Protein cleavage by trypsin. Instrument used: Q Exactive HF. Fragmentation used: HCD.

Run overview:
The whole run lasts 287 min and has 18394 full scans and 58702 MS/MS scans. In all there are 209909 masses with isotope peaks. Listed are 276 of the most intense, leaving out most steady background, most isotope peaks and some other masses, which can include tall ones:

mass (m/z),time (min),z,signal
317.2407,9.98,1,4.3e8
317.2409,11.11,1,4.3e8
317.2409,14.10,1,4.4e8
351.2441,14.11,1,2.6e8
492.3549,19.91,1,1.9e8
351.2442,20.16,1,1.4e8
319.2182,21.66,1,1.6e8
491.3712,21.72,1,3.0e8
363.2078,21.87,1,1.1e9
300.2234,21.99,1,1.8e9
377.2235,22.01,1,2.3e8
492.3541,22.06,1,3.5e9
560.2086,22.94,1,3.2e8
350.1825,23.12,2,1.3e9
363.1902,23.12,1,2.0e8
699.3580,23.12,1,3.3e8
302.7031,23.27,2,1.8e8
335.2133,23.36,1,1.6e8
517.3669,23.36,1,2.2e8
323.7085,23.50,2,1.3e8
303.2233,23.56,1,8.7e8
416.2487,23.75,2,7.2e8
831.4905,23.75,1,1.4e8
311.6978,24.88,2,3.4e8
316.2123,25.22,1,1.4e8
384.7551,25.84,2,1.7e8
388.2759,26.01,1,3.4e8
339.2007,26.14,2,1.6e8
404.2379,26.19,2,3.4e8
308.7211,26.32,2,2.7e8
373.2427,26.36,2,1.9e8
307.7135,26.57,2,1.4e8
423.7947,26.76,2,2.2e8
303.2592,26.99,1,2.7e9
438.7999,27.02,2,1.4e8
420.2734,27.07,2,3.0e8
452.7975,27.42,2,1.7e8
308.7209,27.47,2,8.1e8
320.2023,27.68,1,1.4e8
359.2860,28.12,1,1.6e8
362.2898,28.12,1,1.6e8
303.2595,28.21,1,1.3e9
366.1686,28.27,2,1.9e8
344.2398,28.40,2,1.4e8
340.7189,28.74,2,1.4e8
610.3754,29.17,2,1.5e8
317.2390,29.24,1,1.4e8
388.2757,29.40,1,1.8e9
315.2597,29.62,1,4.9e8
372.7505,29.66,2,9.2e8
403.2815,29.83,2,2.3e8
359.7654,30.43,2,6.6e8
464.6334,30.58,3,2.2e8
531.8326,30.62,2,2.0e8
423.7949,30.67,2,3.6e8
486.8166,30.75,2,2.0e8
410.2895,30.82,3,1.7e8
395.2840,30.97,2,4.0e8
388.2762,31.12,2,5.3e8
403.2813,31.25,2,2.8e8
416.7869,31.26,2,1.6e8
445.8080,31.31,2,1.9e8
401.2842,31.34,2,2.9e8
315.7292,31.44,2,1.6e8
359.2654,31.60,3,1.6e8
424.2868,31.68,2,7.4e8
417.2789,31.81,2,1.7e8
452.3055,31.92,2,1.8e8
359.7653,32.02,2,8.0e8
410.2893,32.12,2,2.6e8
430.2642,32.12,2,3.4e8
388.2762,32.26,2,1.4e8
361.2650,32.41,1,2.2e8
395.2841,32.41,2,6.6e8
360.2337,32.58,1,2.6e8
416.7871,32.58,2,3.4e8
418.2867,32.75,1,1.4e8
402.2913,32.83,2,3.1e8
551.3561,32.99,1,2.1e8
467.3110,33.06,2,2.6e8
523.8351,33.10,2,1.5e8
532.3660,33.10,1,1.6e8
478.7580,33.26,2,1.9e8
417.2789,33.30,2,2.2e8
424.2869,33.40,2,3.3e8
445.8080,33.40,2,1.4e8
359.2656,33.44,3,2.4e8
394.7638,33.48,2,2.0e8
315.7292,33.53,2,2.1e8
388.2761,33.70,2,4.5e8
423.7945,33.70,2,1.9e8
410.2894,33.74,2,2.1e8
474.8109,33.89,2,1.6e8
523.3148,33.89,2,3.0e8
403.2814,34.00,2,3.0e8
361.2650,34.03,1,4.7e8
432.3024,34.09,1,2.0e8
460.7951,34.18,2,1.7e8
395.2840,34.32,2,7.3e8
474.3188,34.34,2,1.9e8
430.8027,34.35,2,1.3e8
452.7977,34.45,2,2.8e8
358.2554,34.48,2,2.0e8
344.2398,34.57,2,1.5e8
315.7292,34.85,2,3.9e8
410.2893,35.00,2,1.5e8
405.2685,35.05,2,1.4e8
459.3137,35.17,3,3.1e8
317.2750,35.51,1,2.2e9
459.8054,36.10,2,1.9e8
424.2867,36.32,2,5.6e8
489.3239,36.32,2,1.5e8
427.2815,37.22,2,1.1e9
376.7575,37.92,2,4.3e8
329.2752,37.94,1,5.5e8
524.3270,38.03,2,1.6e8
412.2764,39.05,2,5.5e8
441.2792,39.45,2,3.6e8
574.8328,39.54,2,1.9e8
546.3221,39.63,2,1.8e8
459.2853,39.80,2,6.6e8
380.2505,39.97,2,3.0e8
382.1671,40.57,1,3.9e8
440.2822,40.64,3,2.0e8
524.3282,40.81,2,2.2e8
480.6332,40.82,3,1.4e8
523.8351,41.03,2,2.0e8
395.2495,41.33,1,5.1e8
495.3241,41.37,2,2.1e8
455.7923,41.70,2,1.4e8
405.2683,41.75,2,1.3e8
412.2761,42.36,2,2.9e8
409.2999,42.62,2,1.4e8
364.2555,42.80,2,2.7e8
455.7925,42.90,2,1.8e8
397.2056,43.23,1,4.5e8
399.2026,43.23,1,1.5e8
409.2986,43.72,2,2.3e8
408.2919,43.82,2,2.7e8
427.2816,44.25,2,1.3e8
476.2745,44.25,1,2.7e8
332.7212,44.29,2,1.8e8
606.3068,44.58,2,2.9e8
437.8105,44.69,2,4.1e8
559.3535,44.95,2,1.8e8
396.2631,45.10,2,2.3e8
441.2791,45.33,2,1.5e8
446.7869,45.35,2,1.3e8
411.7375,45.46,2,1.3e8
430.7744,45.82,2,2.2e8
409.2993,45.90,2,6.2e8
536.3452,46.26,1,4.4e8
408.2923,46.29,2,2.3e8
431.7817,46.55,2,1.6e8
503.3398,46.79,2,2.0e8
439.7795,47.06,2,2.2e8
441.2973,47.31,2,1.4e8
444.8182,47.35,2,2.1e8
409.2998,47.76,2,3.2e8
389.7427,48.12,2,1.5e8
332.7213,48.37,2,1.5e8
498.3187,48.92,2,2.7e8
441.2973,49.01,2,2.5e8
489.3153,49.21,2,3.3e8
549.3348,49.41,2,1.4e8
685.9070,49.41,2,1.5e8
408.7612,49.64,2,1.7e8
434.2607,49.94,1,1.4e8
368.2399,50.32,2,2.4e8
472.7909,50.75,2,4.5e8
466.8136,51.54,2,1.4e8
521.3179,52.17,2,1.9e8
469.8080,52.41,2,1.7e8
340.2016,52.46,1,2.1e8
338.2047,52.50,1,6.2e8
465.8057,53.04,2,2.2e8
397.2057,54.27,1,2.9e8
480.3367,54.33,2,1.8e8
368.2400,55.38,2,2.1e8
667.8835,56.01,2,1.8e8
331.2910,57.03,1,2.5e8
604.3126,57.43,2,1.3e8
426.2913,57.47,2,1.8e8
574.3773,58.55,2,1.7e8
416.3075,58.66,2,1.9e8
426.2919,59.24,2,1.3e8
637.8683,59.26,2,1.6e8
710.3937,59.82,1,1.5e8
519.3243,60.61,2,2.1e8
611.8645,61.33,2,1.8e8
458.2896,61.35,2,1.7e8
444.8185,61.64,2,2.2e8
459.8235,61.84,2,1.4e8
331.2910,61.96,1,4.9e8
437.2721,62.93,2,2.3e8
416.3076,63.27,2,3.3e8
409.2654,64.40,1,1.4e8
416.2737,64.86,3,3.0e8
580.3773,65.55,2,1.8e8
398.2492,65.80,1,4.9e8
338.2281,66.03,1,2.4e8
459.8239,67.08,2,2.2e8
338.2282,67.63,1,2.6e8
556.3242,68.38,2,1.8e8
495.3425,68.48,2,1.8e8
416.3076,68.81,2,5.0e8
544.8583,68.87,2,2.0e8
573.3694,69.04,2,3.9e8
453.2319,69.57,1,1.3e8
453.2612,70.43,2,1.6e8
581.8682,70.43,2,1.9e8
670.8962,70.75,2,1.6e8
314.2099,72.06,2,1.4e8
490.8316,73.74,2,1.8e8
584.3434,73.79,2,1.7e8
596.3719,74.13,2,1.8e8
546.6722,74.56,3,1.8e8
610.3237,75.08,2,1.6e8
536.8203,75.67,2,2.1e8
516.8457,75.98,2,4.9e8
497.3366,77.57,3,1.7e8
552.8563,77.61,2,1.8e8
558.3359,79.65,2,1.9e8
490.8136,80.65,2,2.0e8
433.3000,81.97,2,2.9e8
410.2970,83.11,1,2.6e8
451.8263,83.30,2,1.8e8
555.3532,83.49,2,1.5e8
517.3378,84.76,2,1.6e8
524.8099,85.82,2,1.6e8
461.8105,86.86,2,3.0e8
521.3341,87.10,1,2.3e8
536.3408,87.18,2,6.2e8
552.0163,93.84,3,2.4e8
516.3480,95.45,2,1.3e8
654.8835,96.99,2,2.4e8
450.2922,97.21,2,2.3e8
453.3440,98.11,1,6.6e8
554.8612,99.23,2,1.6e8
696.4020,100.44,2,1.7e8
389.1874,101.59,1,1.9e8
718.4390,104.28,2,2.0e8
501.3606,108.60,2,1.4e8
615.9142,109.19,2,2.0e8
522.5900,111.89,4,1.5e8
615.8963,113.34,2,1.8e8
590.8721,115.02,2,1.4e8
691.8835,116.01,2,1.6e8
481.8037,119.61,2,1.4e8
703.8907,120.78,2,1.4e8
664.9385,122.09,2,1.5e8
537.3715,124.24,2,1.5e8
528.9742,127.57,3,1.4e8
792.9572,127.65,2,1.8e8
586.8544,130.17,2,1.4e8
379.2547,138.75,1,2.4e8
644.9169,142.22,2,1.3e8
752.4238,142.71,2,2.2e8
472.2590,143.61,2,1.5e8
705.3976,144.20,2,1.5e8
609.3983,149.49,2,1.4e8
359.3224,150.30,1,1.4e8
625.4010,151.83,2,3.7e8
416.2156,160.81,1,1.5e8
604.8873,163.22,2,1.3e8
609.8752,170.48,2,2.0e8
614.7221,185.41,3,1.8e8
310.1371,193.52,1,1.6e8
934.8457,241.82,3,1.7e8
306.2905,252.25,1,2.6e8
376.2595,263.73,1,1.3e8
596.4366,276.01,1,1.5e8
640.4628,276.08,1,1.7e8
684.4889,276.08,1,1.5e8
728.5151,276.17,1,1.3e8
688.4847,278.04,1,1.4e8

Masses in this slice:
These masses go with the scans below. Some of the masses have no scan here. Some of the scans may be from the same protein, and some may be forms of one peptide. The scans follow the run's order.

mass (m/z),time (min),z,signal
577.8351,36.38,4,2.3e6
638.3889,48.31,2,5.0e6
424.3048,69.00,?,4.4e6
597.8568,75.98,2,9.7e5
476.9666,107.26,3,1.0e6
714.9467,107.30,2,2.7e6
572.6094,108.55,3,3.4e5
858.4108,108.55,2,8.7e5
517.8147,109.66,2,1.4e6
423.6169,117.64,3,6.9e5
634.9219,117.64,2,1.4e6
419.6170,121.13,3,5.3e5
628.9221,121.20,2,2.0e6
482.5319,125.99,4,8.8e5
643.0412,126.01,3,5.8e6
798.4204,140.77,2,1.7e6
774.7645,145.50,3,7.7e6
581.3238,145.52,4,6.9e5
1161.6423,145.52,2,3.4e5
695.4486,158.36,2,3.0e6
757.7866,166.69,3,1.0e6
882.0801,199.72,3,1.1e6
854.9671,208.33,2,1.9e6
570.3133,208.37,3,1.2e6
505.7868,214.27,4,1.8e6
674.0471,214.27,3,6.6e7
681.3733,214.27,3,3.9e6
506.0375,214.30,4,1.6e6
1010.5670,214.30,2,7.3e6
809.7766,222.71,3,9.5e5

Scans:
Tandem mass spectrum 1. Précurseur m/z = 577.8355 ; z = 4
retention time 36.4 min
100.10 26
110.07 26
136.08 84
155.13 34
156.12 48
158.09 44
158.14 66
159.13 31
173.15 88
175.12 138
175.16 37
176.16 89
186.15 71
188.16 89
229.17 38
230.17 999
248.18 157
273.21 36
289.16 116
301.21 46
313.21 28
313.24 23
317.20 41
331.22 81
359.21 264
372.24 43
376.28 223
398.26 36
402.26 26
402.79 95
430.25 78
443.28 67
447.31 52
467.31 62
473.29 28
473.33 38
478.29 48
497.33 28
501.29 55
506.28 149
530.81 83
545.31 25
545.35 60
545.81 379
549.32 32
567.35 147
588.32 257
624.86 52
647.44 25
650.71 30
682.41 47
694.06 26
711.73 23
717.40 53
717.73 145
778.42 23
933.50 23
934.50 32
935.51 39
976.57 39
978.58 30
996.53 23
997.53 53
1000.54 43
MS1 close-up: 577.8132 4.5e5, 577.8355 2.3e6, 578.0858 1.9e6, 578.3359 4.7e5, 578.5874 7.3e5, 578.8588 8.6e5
Possible identities:
1. (tmt)-EGASK(tmt)DEAEEAK(tmt)K(tmt) (confidence 0.70)
Identified fragments:
m/z 376.28: y1
m/z 402.79: y3++
m/z 467.31: y4++
m/z 567.35: y6++
m/z 650.71: y12+++
m/z 359.21: b1
m/z 588.32: b7++
m/z 331.22: a1
m/z 230.17: whole tag

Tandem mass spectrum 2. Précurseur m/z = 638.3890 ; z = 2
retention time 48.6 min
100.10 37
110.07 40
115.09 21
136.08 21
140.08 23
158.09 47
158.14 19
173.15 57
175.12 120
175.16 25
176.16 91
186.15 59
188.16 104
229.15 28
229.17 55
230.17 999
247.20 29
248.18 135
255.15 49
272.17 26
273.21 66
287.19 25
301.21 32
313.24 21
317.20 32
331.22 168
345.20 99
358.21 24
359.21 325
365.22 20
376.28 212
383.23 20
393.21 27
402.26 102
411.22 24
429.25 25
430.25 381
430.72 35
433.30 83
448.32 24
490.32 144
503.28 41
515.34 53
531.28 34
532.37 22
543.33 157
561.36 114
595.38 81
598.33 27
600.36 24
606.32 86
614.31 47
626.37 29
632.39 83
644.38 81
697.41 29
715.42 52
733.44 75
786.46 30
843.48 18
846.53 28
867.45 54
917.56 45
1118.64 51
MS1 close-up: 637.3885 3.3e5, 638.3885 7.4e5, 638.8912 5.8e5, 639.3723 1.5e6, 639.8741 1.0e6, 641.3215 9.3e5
Possible identities:
1. (tmt)-EAITAAGGK(tmt) (confidence 0.99)
Identified fragments:
m/z 376.28: y1
m/z 433.30: y2
m/z 490.32: y3
m/z 561.36: y4
m/z 632.39: y5
m/z 733.44: y6
m/z 846.53: y7
m/z 917.56: y8
m/z 359.21: b1
m/z 430.25: b2
m/z 543.33: b3
m/z 644.38: b4
m/z 715.42: b5
m/z 786.46: b6
m/z 843.48: b7
m/z 626.37: b4-H2O
m/z 697.41: b5-H2O
m/z 331.22: a1
m/z 402.26: a2
m/z 515.34: a3
m/z 230.17: whole tag

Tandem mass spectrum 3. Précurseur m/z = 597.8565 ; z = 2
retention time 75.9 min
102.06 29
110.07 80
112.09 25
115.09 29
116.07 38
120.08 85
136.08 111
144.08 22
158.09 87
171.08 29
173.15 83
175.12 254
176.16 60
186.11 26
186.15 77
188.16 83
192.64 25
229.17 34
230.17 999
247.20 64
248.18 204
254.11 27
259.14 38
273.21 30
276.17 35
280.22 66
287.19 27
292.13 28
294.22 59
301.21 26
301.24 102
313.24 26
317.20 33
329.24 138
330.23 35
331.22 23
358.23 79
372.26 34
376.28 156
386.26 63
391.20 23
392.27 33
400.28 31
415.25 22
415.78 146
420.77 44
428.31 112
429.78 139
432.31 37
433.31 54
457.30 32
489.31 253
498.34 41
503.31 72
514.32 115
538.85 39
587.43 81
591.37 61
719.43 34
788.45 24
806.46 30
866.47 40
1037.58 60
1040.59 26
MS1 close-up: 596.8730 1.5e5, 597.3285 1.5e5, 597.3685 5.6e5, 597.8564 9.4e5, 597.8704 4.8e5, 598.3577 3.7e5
Possible identities:
1. (tmt)-VVYQSLTR (confidence 0.99)
Identified fragments:
m/z 175.12: y1
m/z 276.17: y2
m/z 866.47: y7
m/z 329.24: b1
m/z 428.31: b2
m/z 591.37: b3
m/z 719.43: b4
m/z 806.46: b5
m/z 158.09: y1-NH3
m/z 259.14: y2-NH3
m/z 788.45: b5-H2O
m/z 301.24: a1
m/z 391.20: int(VYQ)
m/z 112.09: Imm-R-NH3
m/z 136.08: Imm-Y
m/z 230.17: whole tag

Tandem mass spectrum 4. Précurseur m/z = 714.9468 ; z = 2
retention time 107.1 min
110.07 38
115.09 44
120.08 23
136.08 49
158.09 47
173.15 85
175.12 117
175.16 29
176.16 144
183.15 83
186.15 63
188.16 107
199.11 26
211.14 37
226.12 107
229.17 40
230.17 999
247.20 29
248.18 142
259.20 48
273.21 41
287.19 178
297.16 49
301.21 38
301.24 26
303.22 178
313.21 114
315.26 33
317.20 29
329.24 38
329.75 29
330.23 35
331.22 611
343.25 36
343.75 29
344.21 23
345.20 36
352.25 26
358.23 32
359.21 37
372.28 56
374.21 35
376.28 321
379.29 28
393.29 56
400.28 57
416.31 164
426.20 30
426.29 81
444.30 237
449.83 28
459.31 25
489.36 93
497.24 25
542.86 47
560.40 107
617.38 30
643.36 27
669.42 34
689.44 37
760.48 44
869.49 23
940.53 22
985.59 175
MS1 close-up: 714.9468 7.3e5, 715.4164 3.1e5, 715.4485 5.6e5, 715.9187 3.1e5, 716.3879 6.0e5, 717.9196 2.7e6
Possible identities:
1. (tmt)-TIPQAEALK(tmt) (confidence 0.99)
Identified fragments:
m/z 376.28: y1
m/z 489.36: y2
m/z 560.40: y3
m/z 689.44: y4
m/z 760.48: y5
m/z 985.59: y7
m/z 331.22: b1
m/z 444.30: b2
m/z 669.42: b4
m/z 869.49: b6
m/z 940.53: b7
m/z 426.29: b2-H2O
m/z 303.22: a1
m/z 416.31: a2
m/z 297.16: int(PQA)
m/z 426.20: int(PQAE)
m/z 497.24: int(PQAEA)
m/z 230.17: whole tag

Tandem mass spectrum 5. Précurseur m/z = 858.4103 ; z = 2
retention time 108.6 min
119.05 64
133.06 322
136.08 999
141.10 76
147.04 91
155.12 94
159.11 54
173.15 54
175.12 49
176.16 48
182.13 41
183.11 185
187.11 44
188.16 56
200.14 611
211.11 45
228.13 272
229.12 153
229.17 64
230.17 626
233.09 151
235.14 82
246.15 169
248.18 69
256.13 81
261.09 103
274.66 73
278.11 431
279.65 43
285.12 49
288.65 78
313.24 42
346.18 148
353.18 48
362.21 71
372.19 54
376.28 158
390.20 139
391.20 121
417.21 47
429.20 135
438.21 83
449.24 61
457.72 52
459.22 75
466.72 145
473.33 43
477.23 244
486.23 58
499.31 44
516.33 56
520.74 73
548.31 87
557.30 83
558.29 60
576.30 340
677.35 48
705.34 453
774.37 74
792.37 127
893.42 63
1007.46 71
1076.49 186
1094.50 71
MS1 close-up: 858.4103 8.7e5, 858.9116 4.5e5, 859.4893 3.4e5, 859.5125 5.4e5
Possible identities:
1. (tmt)-C(cam)SVESTGGSVYNLN (confidence 0.99)
Identified fragments:
m/z 133.06: y1
m/z 246.15: y2
m/z 390.20: b1
m/z 477.23: b2
m/z 576.30: b3
m/z 705.34: b4
m/z 792.37: b5
m/z 893.42: b6
m/z 1007.46: b8
m/z 1094.50: b9
m/z 228.13: y2-H2O
m/z 229.12: y2-NH3
m/z 459.22: b2-H2O
m/z 558.29: b3-H2O
m/z 774.37: b5-H2O
m/z 1076.49: b9-H2O
m/z 362.21: a1
m/z 449.24: a2
m/z 548.31: a3
m/z 677.35: a4
m/z 159.11: int(SV-CO)
m/z 187.11: int(SV)
m/z 278.11: int(YN)
m/z 391.20: int(YNL)
m/z 136.08: Imm-Y
m/z 230.17: whole tag

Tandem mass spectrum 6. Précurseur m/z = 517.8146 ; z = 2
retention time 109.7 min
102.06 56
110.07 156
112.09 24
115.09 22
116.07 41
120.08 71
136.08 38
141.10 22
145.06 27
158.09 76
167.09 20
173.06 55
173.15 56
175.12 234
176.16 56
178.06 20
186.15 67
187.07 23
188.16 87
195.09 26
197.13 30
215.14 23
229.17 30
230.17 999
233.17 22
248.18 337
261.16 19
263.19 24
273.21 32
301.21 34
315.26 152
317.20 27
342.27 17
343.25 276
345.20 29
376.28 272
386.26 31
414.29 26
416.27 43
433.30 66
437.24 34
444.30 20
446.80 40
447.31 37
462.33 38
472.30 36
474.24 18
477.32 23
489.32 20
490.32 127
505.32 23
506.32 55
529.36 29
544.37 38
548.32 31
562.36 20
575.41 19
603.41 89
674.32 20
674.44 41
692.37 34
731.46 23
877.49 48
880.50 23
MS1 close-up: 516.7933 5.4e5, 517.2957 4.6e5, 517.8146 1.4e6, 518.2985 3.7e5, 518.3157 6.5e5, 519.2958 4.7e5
Possible identities:
1. (tmt)-IFLAGER (confidence 0.70)
Identified fragments:
m/z 175.12: y1
m/z 692.37: y6
m/z 343.25: b1
m/z 490.32: b2
m/z 603.41: b3
m/z 674.44: b4
m/z 731.46: b5
m/z 158.09: y1-NH3
m/z 315.26: a1
m/z 462.33: a2
m/z 575.41: a3
m/z 102.06: Imm-E
m/z 112.09: Imm-R-NH3
m/z 120.08: Imm-F
m/z 230.17: whole tag

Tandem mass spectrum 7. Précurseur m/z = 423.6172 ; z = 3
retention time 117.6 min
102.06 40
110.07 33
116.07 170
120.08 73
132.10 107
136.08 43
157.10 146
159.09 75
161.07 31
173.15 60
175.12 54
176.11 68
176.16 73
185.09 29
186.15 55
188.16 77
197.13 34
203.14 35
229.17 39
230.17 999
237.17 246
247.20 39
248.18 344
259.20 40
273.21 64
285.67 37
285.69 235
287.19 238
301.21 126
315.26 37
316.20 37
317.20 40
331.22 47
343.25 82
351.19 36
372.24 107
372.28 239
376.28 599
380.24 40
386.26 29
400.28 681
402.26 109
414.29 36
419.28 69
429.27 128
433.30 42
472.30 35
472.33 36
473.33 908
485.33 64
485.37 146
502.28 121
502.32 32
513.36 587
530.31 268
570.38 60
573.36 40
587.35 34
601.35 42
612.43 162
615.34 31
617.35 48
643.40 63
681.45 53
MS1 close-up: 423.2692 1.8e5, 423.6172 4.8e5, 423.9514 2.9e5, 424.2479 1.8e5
Possible identities:
1. (tmt)-GLIVSPPK(tmt) (confidence 0.99)
Identified fragments:
m/z 376.28: y1
m/z 473.33: y2
m/z 237.17: y2++
m/z 570.38: y3
m/z 285.69: y3++
m/z 287.19: b1
m/z 400.28: b2
m/z 513.36: b3
m/z 612.43: b4
m/z 681.45: b5-H2O
m/z 259.20: a1
m/z 372.28: a2
m/z 485.37: a3
m/z 157.10: int(SP-CO)
m/z 185.09: int(SP)
m/z 230.17: whole tag

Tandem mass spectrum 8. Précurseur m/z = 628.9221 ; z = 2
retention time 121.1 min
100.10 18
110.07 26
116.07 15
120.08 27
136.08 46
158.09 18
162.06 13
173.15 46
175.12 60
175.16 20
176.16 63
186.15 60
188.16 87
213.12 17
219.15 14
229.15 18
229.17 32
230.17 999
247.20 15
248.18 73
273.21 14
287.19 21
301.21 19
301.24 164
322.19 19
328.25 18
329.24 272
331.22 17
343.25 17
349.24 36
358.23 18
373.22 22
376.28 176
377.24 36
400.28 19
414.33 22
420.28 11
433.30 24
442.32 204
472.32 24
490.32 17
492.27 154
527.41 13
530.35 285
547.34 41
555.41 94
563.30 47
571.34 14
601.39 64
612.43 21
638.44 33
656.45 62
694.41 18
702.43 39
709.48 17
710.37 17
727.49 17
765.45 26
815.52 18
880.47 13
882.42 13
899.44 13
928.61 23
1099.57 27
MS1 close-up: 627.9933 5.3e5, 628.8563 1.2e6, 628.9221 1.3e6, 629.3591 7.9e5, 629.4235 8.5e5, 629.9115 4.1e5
Possible identities:
1. (tmt)-VILTAPGK(tmt) (confidence 0.99)
Identified fragments:
m/z 376.28: y1
m/z 433.30: y2
m/z 530.35: y3
m/z 601.39: y4
m/z 702.43: y5
m/z 815.52: y6
m/z 928.61: y7
m/z 329.24: b1
m/z 442.32: b2
m/z 555.41: b3
m/z 656.45: b4
m/z 727.49: b5
m/z 638.44: b4-H2O
m/z 709.48: b5-H2O
m/z 301.24: a1
m/z 414.33: a2
m/z 527.41: a3
m/z 230.17: whole tag
Probably mixed in: (tmt)-FDAFGNK(tmt)/2 at m/z 628.86, with y2 490.32, b2 492.27, y3 547.34, b3 563.30, y4 694.41, b4 710.37, y5 765.45, y6 880.47

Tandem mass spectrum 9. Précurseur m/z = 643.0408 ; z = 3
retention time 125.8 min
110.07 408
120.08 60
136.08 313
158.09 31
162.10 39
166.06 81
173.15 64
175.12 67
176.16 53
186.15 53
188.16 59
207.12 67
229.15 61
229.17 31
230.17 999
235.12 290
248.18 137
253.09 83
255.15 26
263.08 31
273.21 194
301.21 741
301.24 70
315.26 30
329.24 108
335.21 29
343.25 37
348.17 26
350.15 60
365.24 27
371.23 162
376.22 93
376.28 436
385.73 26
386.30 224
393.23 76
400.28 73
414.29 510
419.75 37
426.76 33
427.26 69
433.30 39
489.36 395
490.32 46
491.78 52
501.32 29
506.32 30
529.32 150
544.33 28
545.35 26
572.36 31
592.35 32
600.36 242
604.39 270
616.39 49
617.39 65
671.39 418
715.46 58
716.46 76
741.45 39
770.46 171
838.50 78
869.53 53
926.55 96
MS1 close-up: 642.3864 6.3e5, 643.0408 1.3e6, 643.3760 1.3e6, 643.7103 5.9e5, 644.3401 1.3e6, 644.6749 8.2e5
Possible identities:
1. (tmt)-VAEAAVVGYPHDIK(tmt) (confidence 0.99)
Identified fragments:
m/z 376.28: y1
m/z 489.36: y2
m/z 604.39: y3
m/z 741.45: y4
m/z 371.23: y4++
m/z 838.50: y5
m/z 419.75: y5++
m/z 329.24: b1
m/z 400.28: b2
m/z 529.32: b3
m/z 600.36: b4
m/z 671.39: b5
m/z 770.46: b6
m/z 869.53: b7
m/z 926.55: b8
m/z 301.24: a1
m/z 501.32: a3
m/z 572.36: a4
m/z 207.12: int(PH-CO)
m/z 235.12: int(PH)
m/z 253.09: int(HD)
m/z 350.15: int(PHD)
m/z 110.07: Imm-H
m/z 136.08: Imm-Y
m/z 230.17: whole tag

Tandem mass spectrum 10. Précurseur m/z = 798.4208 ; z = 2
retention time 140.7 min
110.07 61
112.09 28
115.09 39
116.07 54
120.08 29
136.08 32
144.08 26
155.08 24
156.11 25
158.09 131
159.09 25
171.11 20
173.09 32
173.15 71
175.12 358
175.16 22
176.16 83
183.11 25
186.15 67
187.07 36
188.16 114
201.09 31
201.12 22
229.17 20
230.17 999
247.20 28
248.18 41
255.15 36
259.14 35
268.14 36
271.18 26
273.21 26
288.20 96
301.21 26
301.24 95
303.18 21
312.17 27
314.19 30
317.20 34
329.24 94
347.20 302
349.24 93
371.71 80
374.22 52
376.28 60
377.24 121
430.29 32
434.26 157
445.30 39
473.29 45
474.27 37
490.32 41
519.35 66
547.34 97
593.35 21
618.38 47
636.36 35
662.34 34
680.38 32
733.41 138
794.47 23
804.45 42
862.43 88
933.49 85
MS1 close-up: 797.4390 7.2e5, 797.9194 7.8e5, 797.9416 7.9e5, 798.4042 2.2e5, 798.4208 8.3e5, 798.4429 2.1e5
Possible identities:
1. (tmt)-FGLADAEVTDATR at M+1 (confidence 0.99)
Identified fragments:
m/z 175.12: y1
m/z 347.20: y3
m/z 662.34: y6
m/z 862.43: y8
m/z 377.24: b1
m/z 434.26: b2
m/z 547.34: b3
m/z 618.38: b4
m/z 733.41: b5
m/z 804.45: b6
m/z 933.49: b7
m/z 158.09: y1-NH3
m/z 259.14: y2-NH3
m/z 349.24: a1
m/z 519.35: a3
m/z 112.09: Imm-R-NH3
m/z 120.08: Imm-F
m/z 230.17: whole tag

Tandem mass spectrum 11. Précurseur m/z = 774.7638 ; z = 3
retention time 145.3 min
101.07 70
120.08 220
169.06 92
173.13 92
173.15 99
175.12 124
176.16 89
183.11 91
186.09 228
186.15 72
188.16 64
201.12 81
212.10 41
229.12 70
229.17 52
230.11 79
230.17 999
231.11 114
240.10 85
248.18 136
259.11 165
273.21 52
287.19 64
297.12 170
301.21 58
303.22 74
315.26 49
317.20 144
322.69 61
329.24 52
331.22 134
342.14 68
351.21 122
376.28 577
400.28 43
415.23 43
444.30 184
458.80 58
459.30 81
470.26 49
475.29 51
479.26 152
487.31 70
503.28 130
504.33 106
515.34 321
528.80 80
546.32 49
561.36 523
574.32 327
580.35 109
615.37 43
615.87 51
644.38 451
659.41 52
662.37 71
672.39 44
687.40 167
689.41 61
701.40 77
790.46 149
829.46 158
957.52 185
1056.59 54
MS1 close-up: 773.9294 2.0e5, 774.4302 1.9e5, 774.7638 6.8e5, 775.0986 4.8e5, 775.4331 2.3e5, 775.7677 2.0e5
Possible identities:
1. (tmt)-TLAEGQQVEFTVTQGQK(tmt) (confidence 0.99)
Identified fragments:
m/z 376.28: y1
m/z 504.33: y2
m/z 561.36: y3
m/z 689.41: y4
m/z 790.46: y5
m/z 331.22: b1
m/z 444.30: b2
m/z 515.34: b3
m/z 644.38: b4
m/z 701.40: b5
m/z 829.46: b6
m/z 957.52: b7
m/z 1056.59: b8
m/z 487.31: y2-NH3
m/z 672.39: y4-NH3
m/z 303.22: a1
m/z 101.07: Imm-Q
m/z 120.08: Imm-F
m/z 230.17: whole tag

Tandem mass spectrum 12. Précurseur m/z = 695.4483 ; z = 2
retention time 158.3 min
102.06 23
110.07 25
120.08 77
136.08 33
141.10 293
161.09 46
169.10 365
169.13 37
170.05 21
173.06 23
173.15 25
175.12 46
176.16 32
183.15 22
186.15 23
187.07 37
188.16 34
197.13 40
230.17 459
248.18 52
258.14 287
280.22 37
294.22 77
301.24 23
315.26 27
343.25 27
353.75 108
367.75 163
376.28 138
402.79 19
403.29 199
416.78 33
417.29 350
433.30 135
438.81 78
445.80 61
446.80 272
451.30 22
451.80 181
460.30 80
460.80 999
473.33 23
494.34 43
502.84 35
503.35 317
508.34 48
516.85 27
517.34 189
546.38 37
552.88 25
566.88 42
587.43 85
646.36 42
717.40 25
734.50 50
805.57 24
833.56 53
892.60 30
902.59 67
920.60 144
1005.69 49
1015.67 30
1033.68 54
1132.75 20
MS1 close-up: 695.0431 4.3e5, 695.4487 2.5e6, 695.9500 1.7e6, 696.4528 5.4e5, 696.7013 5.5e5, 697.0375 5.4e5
Possible identities:
1. (tmt)-K(tmt)FVSIVPAA (confidence 0.99)
Identified fragments:
m/z 161.09: y2
m/z 258.14: y3
m/z 587.43: b1
m/z 734.50: b2
m/z 833.56: b3
m/z 920.60: b4
m/z 460.80: b4++
m/z 1033.68: b5
m/z 517.34: b5++
m/z 1132.75: b6
m/z 566.88: b6++
m/z 902.59: b4-H2O
m/z 451.80: b4-H2O++
m/z 1015.67: b5-H2O
m/z 508.34: b5-H2O++
m/z 805.57: a3
m/z 892.60: a4
m/z 1005.69: a5
m/z 120.08: Imm-F
m/z 230.17: whole tag

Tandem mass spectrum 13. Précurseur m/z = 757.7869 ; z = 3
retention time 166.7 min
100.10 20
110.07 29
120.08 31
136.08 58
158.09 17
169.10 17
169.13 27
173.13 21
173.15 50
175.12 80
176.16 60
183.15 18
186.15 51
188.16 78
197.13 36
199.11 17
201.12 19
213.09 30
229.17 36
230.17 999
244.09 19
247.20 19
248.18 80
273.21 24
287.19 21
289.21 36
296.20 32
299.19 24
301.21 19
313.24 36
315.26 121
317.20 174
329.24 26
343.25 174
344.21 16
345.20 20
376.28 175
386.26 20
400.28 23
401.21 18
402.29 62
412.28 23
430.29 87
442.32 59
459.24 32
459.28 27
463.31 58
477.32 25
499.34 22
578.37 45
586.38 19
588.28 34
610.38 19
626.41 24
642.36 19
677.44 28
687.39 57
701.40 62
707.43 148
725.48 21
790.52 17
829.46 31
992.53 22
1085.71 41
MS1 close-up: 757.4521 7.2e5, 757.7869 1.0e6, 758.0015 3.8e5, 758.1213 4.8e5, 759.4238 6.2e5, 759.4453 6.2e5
Possible identities:
1. (tmt)-IVGSDQYLTK(tmt)PFSK(tmt) at M+1 (confidence 0.99)
Identified fragments:
m/z 376.28: y1
m/z 463.31: y2
m/z 610.38: y3
m/z 707.43: y4
m/z 343.25: b1
m/z 442.32: b2
m/z 499.34: b3
m/z 586.38: b4
m/z 701.40: b5
m/z 829.46: b6
m/z 992.53: b7
m/z 315.26: a1
m/z 120.08: Imm-F
m/z 136.08: Imm-Y
m/z 230.17: whole tag

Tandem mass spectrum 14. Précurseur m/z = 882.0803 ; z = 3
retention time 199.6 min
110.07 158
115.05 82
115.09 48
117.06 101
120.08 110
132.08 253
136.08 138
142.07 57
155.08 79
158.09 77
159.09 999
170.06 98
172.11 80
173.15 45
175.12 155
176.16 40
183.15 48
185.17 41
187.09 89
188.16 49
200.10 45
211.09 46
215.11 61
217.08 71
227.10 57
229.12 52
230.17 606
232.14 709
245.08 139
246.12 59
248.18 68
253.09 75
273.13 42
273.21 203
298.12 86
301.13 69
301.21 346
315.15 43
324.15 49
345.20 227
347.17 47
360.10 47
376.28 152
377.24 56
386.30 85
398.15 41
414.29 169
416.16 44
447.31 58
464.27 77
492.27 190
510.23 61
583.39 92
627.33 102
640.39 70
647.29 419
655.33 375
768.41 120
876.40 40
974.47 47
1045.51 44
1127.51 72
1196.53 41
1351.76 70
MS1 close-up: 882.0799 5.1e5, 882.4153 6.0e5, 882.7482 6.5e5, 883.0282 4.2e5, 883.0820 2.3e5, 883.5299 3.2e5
Possible identities:
1. (tmt)-DFYIDEDSWQAAVIDHYDGR (confidence 0.99)
Identified fragments:
m/z 175.12: y1
m/z 232.14: y2
m/z 347.17: y3
m/z 510.23: y4
m/z 647.29: y5
m/z 324.15: y5++
m/z 974.47: y8
m/z 1045.51: y9
m/z 345.20: b1
m/z 492.27: b2
m/z 655.33: b3
m/z 768.41: b4
m/z 1127.51: b7
m/z 158.09: y1-NH3
m/z 215.11: y2-NH3
m/z 315.15: y5-H2O++
m/z 1196.53: b8-H2O
m/z 464.27: a2
m/z 627.33: a3
m/z 876.40: precursor-NH3+++
m/z 172.11: int(QA-CO)
m/z 200.10: int(QA)
m/z 217.08: int(DE-CO)
m/z 229.12: int(ID)
m/z 245.08: int(DE)
m/z 253.09: int(DH)
m/z 273.13: int(HY-CO)
m/z 301.13: int(HY)
m/z 360.10: int(DED)
m/z 416.16: int(DHY)
m/z 110.07: Imm-H
m/z 120.08: Imm-F
m/z 136.08: Imm-Y
m/z 159.09: Imm-W
m/z 230.17: whole tag

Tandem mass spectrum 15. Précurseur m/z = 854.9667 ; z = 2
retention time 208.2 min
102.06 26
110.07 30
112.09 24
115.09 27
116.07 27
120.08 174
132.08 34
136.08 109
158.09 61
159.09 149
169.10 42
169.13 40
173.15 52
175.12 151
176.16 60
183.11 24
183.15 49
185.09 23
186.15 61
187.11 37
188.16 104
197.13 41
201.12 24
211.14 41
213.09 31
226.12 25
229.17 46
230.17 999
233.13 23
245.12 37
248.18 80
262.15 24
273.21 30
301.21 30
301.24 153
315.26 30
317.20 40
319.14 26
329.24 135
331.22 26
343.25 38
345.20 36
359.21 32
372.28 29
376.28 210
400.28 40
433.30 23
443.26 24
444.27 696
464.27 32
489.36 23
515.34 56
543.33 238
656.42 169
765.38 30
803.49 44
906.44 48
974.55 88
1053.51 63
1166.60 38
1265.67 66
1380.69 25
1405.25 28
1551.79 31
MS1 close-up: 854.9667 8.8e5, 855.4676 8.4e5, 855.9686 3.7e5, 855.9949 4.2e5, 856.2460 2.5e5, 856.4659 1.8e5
Possible identities:
1. (tmt)-VDVIFGNWTSVSR (confidence 0.99)
Identified fragments:
m/z 175.12: y1
m/z 262.15: y2
m/z 906.44: y8
m/z 1053.51: y9
m/z 1166.60: y10
m/z 1265.67: y11
m/z 1380.69: y12
m/z 329.24: b1
m/z 444.27: b2
m/z 543.33: b3
m/z 656.42: b4
m/z 803.49: b5
m/z 974.55: b7
m/z 158.09: y1-NH3
m/z 245.12: y2-NH3
m/z 301.24: a1
m/z 515.34: a3
m/z 169.10: int(SV-H2O)
m/z 187.11: int(SV)
m/z 319.14: int(FGN)
m/z 112.09: Imm-R-NH3
m/z 120.08: Imm-F
m/z 159.09: Imm-W
m/z 230.17: whole tag

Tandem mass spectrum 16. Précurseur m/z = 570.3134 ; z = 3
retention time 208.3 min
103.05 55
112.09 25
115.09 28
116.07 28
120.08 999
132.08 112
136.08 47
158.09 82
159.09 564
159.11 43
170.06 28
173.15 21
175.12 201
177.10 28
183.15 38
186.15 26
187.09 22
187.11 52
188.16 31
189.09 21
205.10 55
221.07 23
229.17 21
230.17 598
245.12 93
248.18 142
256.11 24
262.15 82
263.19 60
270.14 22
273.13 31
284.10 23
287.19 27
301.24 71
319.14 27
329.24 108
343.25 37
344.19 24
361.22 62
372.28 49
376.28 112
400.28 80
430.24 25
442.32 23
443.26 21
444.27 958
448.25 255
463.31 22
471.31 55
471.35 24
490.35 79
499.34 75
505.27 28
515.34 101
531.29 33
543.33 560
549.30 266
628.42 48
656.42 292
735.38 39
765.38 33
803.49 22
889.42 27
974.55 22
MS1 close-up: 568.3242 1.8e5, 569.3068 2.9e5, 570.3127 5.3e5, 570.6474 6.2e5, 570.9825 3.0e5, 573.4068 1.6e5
Same neutral mass as scan 15, at another charge and at about the same time. Recurring here: that scan's b1, b2, b3, b4, b5, b7, y1 and y2.
Possible identities:
1. (tmt)-VDVIFGNWTSVSR (confidence 0.99)
Identified fragments:
m/z 175.12: y1
m/z 262.15: y2
m/z 361.22: y3
m/z 448.25: y4
m/z 549.30: y5
m/z 735.38: y6
m/z 329.24: b1
m/z 444.27: b2
m/z 543.33: b3
m/z 656.42: b4
m/z 803.49: b5
m/z 974.55: b7
m/z 158.09: y1-NH3
m/z 245.12: y2-NH3
m/z 344.19: y3-NH3
m/z 430.24: y4-H2O
m/z 531.29: y5-H2O
m/z 889.42: y8-NH3
m/z 301.24: a1
m/z 515.34: a3
m/z 628.42: a4
m/z 159.11: int(SV-CO)
m/z 177.10: int(FG-CO)
m/z 187.11: int(SV)
m/z 189.09: int(TS)
m/z 205.10: int(FG)
m/z 319.14: int(FGN)
m/z 112.09: Imm-R-NH3
m/z 120.08: Imm-F
m/z 159.09: Imm-W
m/z 230.17: whole tag

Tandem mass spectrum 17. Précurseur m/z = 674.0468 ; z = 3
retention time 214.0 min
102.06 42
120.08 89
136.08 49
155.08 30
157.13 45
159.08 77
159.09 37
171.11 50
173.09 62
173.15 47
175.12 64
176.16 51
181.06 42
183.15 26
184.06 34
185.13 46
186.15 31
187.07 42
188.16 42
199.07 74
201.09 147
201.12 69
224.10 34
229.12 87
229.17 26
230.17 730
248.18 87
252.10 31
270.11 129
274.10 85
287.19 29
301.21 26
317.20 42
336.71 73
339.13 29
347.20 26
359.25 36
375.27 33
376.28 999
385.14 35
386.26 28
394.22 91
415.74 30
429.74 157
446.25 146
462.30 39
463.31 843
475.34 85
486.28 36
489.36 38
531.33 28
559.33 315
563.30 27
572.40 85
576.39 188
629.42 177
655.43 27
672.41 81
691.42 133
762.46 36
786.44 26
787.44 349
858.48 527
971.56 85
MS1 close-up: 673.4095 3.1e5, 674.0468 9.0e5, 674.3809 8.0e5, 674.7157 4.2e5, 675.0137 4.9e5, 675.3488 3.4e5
Possible identities:
1. (tmt)-SELIDAIAESADISK(tmt) (confidence 0.99)
Identified fragments:
m/z 376.28: y1
m/z 463.31: y2
m/z 576.39: y3
m/z 691.42: y4
m/z 762.46: y5
m/z 317.20: b1
m/z 446.25: b2
m/z 559.33: b3
m/z 672.41: b4
m/z 787.44: b5
m/z 858.48: b6
m/z 971.56: b7
m/z 359.25: y1-NH3
m/z 531.33: a3
m/z 157.13: int(AI-CO)
m/z 159.08: int(SA)
m/z 173.09: int(AE-CO)
m/z 185.13: int(AI)
m/z 187.07: int(DA)
m/z 201.09: int(AE)
m/z 201.12: int(IS)
m/z 229.12: int(ID)
m/z 274.10: int(SAD)
m/z 102.06: Imm-E
m/z 230.17: whole tag

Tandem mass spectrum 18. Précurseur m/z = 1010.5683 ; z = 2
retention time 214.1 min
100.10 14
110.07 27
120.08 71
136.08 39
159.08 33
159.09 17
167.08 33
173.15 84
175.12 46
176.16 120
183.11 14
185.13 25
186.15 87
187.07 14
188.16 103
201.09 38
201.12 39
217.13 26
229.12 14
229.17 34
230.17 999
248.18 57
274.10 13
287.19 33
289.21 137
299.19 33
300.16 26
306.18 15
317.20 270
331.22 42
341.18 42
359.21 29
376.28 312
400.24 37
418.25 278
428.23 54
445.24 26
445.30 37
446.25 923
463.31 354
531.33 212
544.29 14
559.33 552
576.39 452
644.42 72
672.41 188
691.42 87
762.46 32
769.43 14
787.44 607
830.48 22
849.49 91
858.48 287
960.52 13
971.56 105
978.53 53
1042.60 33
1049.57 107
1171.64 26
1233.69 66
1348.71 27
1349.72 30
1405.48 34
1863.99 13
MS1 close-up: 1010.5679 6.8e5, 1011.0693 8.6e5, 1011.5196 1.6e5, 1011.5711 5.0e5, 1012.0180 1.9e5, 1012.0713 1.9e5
Same neutral mass as scan 17, in a different charge state and at about the same time. Shared peaks include scan 17's b5, b6, b7, y1, y2, y3, y4 and y5.
Possible identities:
1. (tmt)-SELIDAIAESADISK(tmt) (confidence 0.99)
Identified fragments:
m/z 376.28: y1
m/z 463.31: y2
m/z 576.39: y3
m/z 691.42: y4
m/z 762.46: y5
m/z 849.49: y6
m/z 978.53: y7
m/z 1049.57: y8
m/z 1233.69: y10
m/z 1348.71: y11
m/z 317.20: b1
m/z 446.25: b2
m/z 559.33: b3
m/z 672.41: b4
m/z 787.44: b5
m/z 858.48: b6
m/z 971.56: b7
m/z 1042.60: b8
m/z 1171.64: b9
m/z 445.30: y2-H2O
m/z 960.52: y7-H2O
m/z 428.23: b2-H2O
m/z 769.43: b5-H2O
m/z 289.21: a1
m/z 418.25: a2
m/z 531.33: a3
m/z 644.42: a4
m/z 830.48: a6
m/z 159.08: int(SA)
m/z 183.11: int(IS-H2O)
m/z 185.13: int(AI)
m/z 187.07: int(DA)
m/z 201.09: int(AE)
m/z 201.12: int(IS)
m/z 229.12: int(ID)
m/z 274.10: int(SAD)
m/z 300.16: int(IDA)
m/z 230.17: whole tag
m/z 1349.72: y11 iso1

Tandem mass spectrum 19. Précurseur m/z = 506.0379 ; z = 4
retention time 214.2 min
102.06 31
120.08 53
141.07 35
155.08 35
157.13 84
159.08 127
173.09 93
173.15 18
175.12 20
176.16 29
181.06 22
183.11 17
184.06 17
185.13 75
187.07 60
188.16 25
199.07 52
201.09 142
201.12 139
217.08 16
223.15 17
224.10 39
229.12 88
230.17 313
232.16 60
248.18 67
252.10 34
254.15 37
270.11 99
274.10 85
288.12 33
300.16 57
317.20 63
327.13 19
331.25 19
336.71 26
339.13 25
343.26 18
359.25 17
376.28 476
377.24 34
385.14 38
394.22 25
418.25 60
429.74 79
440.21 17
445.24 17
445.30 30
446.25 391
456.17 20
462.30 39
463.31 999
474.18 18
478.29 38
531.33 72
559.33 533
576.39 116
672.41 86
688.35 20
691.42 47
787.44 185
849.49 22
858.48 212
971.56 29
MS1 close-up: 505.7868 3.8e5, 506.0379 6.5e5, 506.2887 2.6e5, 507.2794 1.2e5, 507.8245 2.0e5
Possible identities:
1. (tmt)-SELIDAIAESADISK(tmt) at M+1 (confidence 0.99)
Identified fragments:
m/z 376.28: y1
m/z 463.31: y2
m/z 232.16: y2++
m/z 576.39: y3
m/z 691.42: y4
m/z 849.49: y6
m/z 317.20: b1
m/z 446.25: b2
m/z 559.33: b3
m/z 672.41: b4
m/z 787.44: b5
m/z 858.48: b6
m/z 971.56: b7
m/z 359.25: y1-NH3
m/z 445.30: y2-H2O
m/z 223.15: y2-H2O++
m/z 418.25: a2
m/z 531.33: a3
m/z 141.07: int(SA-H2O)
m/z 157.13: int(AI-CO)
m/z 159.08: int(SA)
m/z 173.09: int(AE-CO)
m/z 183.11: int(IS-H2O)
m/z 185.13: int(AI)
m/z 187.07: int(DA)
m/z 199.07: int(ES-H2O)
m/z 201.09: int(AE)
m/z 201.12: int(IS)
m/z 217.08: int(ES)
m/z 229.12: int(ID)
m/z 270.11: int(AES-H2O)
m/z 274.10: int(SAD)
m/z 288.12: int(AES)
m/z 300.16: int(IDA)
m/z 102.06: Imm-E
m/z 230.17: whole tag

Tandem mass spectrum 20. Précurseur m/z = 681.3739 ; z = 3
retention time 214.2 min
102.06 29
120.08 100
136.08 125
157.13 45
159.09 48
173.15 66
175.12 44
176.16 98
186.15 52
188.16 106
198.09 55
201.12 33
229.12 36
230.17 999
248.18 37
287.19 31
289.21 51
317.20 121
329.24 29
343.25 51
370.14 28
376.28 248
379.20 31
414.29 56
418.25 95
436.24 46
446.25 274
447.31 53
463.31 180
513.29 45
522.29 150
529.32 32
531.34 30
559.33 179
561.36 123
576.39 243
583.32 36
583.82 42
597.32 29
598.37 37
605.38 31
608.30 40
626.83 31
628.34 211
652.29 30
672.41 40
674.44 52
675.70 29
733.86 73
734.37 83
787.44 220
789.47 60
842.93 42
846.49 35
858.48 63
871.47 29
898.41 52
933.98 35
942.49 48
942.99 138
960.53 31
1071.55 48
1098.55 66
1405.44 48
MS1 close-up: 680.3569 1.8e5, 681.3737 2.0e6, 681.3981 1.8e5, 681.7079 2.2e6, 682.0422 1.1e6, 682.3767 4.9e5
Possible identities: unknown

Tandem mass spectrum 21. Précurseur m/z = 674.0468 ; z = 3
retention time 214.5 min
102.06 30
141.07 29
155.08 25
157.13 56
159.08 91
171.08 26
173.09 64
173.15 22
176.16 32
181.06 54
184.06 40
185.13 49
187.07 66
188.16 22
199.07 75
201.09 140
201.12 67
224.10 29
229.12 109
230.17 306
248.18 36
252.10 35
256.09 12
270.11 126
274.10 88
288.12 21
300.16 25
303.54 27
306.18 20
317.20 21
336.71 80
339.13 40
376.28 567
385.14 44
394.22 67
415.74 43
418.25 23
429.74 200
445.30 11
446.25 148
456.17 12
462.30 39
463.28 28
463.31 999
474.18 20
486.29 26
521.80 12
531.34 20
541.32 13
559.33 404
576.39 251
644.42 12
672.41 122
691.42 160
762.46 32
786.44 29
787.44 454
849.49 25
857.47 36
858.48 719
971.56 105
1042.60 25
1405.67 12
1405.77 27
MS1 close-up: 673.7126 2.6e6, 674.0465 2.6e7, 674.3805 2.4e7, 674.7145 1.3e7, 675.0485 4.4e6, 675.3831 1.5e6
The same precursor as scan 17. Shared peaks include scan 17's b5, b6, b7, y1, y2, y3, y4 and y5.
Possible identities:
1. (tmt)-SELIDAIAESADISK(tmt) (confidence 0.99)
Identified fragments:
m/z 376.28: y1
m/z 463.31: y2
m/z 576.39: y3
m/z 691.42: y4
m/z 762.46: y5
m/z 849.49: y6
m/z 317.20: b1
m/z 446.25: b2
m/z 559.33: b3
m/z 672.41: b4
m/z 787.44: b5
m/z 858.48: b6
m/z 971.56: b7
m/z 1042.60: b8
m/z 445.30: y2-H2O
m/z 541.32: b3-H2O
m/z 418.25: a2
m/z 531.34: a3
m/z 644.42: a4
m/z 141.07: int(SA-H2O)
m/z 157.13: int(AI-CO)
m/z 159.08: int(SA)
m/z 173.09: int(AE-CO)
m/z 185.13: int(AI)
m/z 187.07: int(DA)
m/z 201.09: int(AE)
m/z 201.12: int(IS)
m/z 229.12: int(ID)
m/z 256.09: int(SAD-H2O)
m/z 270.11: int(AES-H2O)
m/z 274.10: int(SAD)
m/z 288.12: int(AES)
m/z 300.16: int(IDA)
m/z 102.06: Imm-E
m/z 230.17: whole tag

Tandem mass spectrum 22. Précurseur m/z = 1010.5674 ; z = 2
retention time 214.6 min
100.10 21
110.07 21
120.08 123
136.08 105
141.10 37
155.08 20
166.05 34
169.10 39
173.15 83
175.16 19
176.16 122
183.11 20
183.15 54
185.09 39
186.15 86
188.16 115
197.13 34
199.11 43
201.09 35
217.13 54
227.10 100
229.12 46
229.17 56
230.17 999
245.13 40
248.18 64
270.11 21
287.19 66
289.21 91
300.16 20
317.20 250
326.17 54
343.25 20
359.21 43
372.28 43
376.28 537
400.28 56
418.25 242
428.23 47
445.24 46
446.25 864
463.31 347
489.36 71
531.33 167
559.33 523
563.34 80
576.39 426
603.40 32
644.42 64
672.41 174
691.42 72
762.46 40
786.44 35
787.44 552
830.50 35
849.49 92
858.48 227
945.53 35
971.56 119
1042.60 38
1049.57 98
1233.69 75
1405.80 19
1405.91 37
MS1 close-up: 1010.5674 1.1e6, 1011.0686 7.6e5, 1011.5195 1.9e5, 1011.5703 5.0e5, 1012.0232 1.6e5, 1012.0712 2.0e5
Same neutral mass as scan 17, at another charge. Recurring here: that scan's b5, b6, b7, y1, y2, y3, y4 and y5.
Possible identities:
1. (tmt)-SELIDAIAESADISK(tmt) (confidence 0.99)
Identified fragments:
m/z 376.28: y1
m/z 463.31: y2
m/z 576.39: y3
m/z 691.42: y4
m/z 762.46: y5
m/z 849.49: y6
m/z 1049.57: y8
m/z 1233.69: y10
m/z 317.20: b1
m/z 446.25: b2
m/z 559.33: b3
m/z 672.41: b4
m/z 787.44: b5
m/z 858.48: b6
m/z 971.56: b7
m/z 1042.60: b8
m/z 428.23: b2-H2O
m/z 289.21: a1
m/z 418.25: a2
m/z 531.33: a3
m/z 644.42: a4
m/z 201.09: int(AE)
m/z 229.12: int(ID)
m/z 300.16: int(IDA)
m/z 230.17: whole tag

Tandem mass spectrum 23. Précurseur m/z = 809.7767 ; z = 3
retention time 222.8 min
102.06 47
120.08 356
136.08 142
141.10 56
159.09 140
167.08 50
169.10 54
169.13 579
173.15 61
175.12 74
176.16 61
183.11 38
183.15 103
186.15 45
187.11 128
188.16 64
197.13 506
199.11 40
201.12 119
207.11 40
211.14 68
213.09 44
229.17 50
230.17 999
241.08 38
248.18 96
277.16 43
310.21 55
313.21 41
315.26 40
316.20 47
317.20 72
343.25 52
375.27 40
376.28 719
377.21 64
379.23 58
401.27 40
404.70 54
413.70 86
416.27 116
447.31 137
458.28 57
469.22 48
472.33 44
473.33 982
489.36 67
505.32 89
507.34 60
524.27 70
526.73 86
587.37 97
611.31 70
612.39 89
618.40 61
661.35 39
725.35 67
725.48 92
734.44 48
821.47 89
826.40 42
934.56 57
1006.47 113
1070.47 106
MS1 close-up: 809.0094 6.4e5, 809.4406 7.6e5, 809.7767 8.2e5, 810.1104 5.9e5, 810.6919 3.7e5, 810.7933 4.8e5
Possible identities:
1. (tmt)-M(ox)FSNTEDLLPVISFNPK(tmt) at M+1 (confidence 0.99)
Identified fragments:
m/z 376.28: y1
m/z 473.33: y2
m/z 587.37: y3
m/z 734.44: y4
m/z 821.47: y5
m/z 934.56: y6
m/z 377.21: b1
m/z 524.27: b2
m/z 611.31: b3
m/z 725.35: b4
m/z 826.40: b5
m/z 1070.47: b7
m/z 661.35: b4-CH4SO
m/z 1006.47: b7-CH4SO
m/z 310.21: int(LPV)
m/z 102.06: Imm-E
m/z 120.08: Imm-F
m/z 230.17: whole tag

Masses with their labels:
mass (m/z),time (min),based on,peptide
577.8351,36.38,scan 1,(tmt)-EGASK(tmt)DEAEEAK(tmt)K(tmt) (uncertain)
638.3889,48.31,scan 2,(tmt)-EAITAAGGK(tmt)
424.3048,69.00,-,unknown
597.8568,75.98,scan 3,(tmt)-VVYQSLTR
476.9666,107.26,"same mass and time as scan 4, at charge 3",(tmt)-TIPQAEALK(tmt)
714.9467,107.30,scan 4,(tmt)-TIPQAEALK(tmt)
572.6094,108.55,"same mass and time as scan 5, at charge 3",(tmt)-C(cam)SVESTGGSVYNLN
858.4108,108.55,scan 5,(tmt)-C(cam)SVESTGGSVYNLN
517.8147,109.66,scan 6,(tmt)-IFLAGER (uncertain)
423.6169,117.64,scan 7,(tmt)-GLIVSPPK(tmt)
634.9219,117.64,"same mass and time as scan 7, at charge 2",(tmt)-GLIVSPPK(tmt)
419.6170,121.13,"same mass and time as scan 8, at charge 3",(tmt)-VILTAPGK(tmt)
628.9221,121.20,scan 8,(tmt)-VILTAPGK(tmt)
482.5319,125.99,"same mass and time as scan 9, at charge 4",(tmt)-VAEAAVVGYPHDIK(tmt)
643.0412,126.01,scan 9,(tmt)-VAEAAVVGYPHDIK(tmt)
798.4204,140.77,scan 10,(tmt)-FGLADAEVTDATR at M+1
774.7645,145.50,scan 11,(tmt)-TLAEGQQVEFTVTQGQK(tmt)
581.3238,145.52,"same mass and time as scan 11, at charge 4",(tmt)-TLAEGQQVEFTVTQGQK(tmt)
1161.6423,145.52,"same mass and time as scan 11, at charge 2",(tmt)-TLAEGQQVEFTVTQGQK(tmt)
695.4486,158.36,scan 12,(tmt)-K(tmt)FVSIVPAA
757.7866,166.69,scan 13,(tmt)-IVGSDQYLTK(tmt)PFSK(tmt) at M+1
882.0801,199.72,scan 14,(tmt)-DFYIDEDSWQAAVIDHYDGR
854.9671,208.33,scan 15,(tmt)-VDVIFGNWTSVSR
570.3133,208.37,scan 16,(tmt)-VDVIFGNWTSVSR
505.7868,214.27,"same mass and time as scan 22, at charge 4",(tmt)-SELIDAIAESADISK(tmt)
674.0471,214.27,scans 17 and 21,(tmt)-SELIDAIAESADISK(tmt)
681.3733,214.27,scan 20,unknown
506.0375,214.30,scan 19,(tmt)-SELIDAIAESADISK(tmt) at M+1
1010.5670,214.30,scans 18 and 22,(tmt)-SELIDAIAESADISK(tmt)
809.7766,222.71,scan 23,(tmt)-M(ox)FSNTEDLLPVISFNPK(tmt) at M+1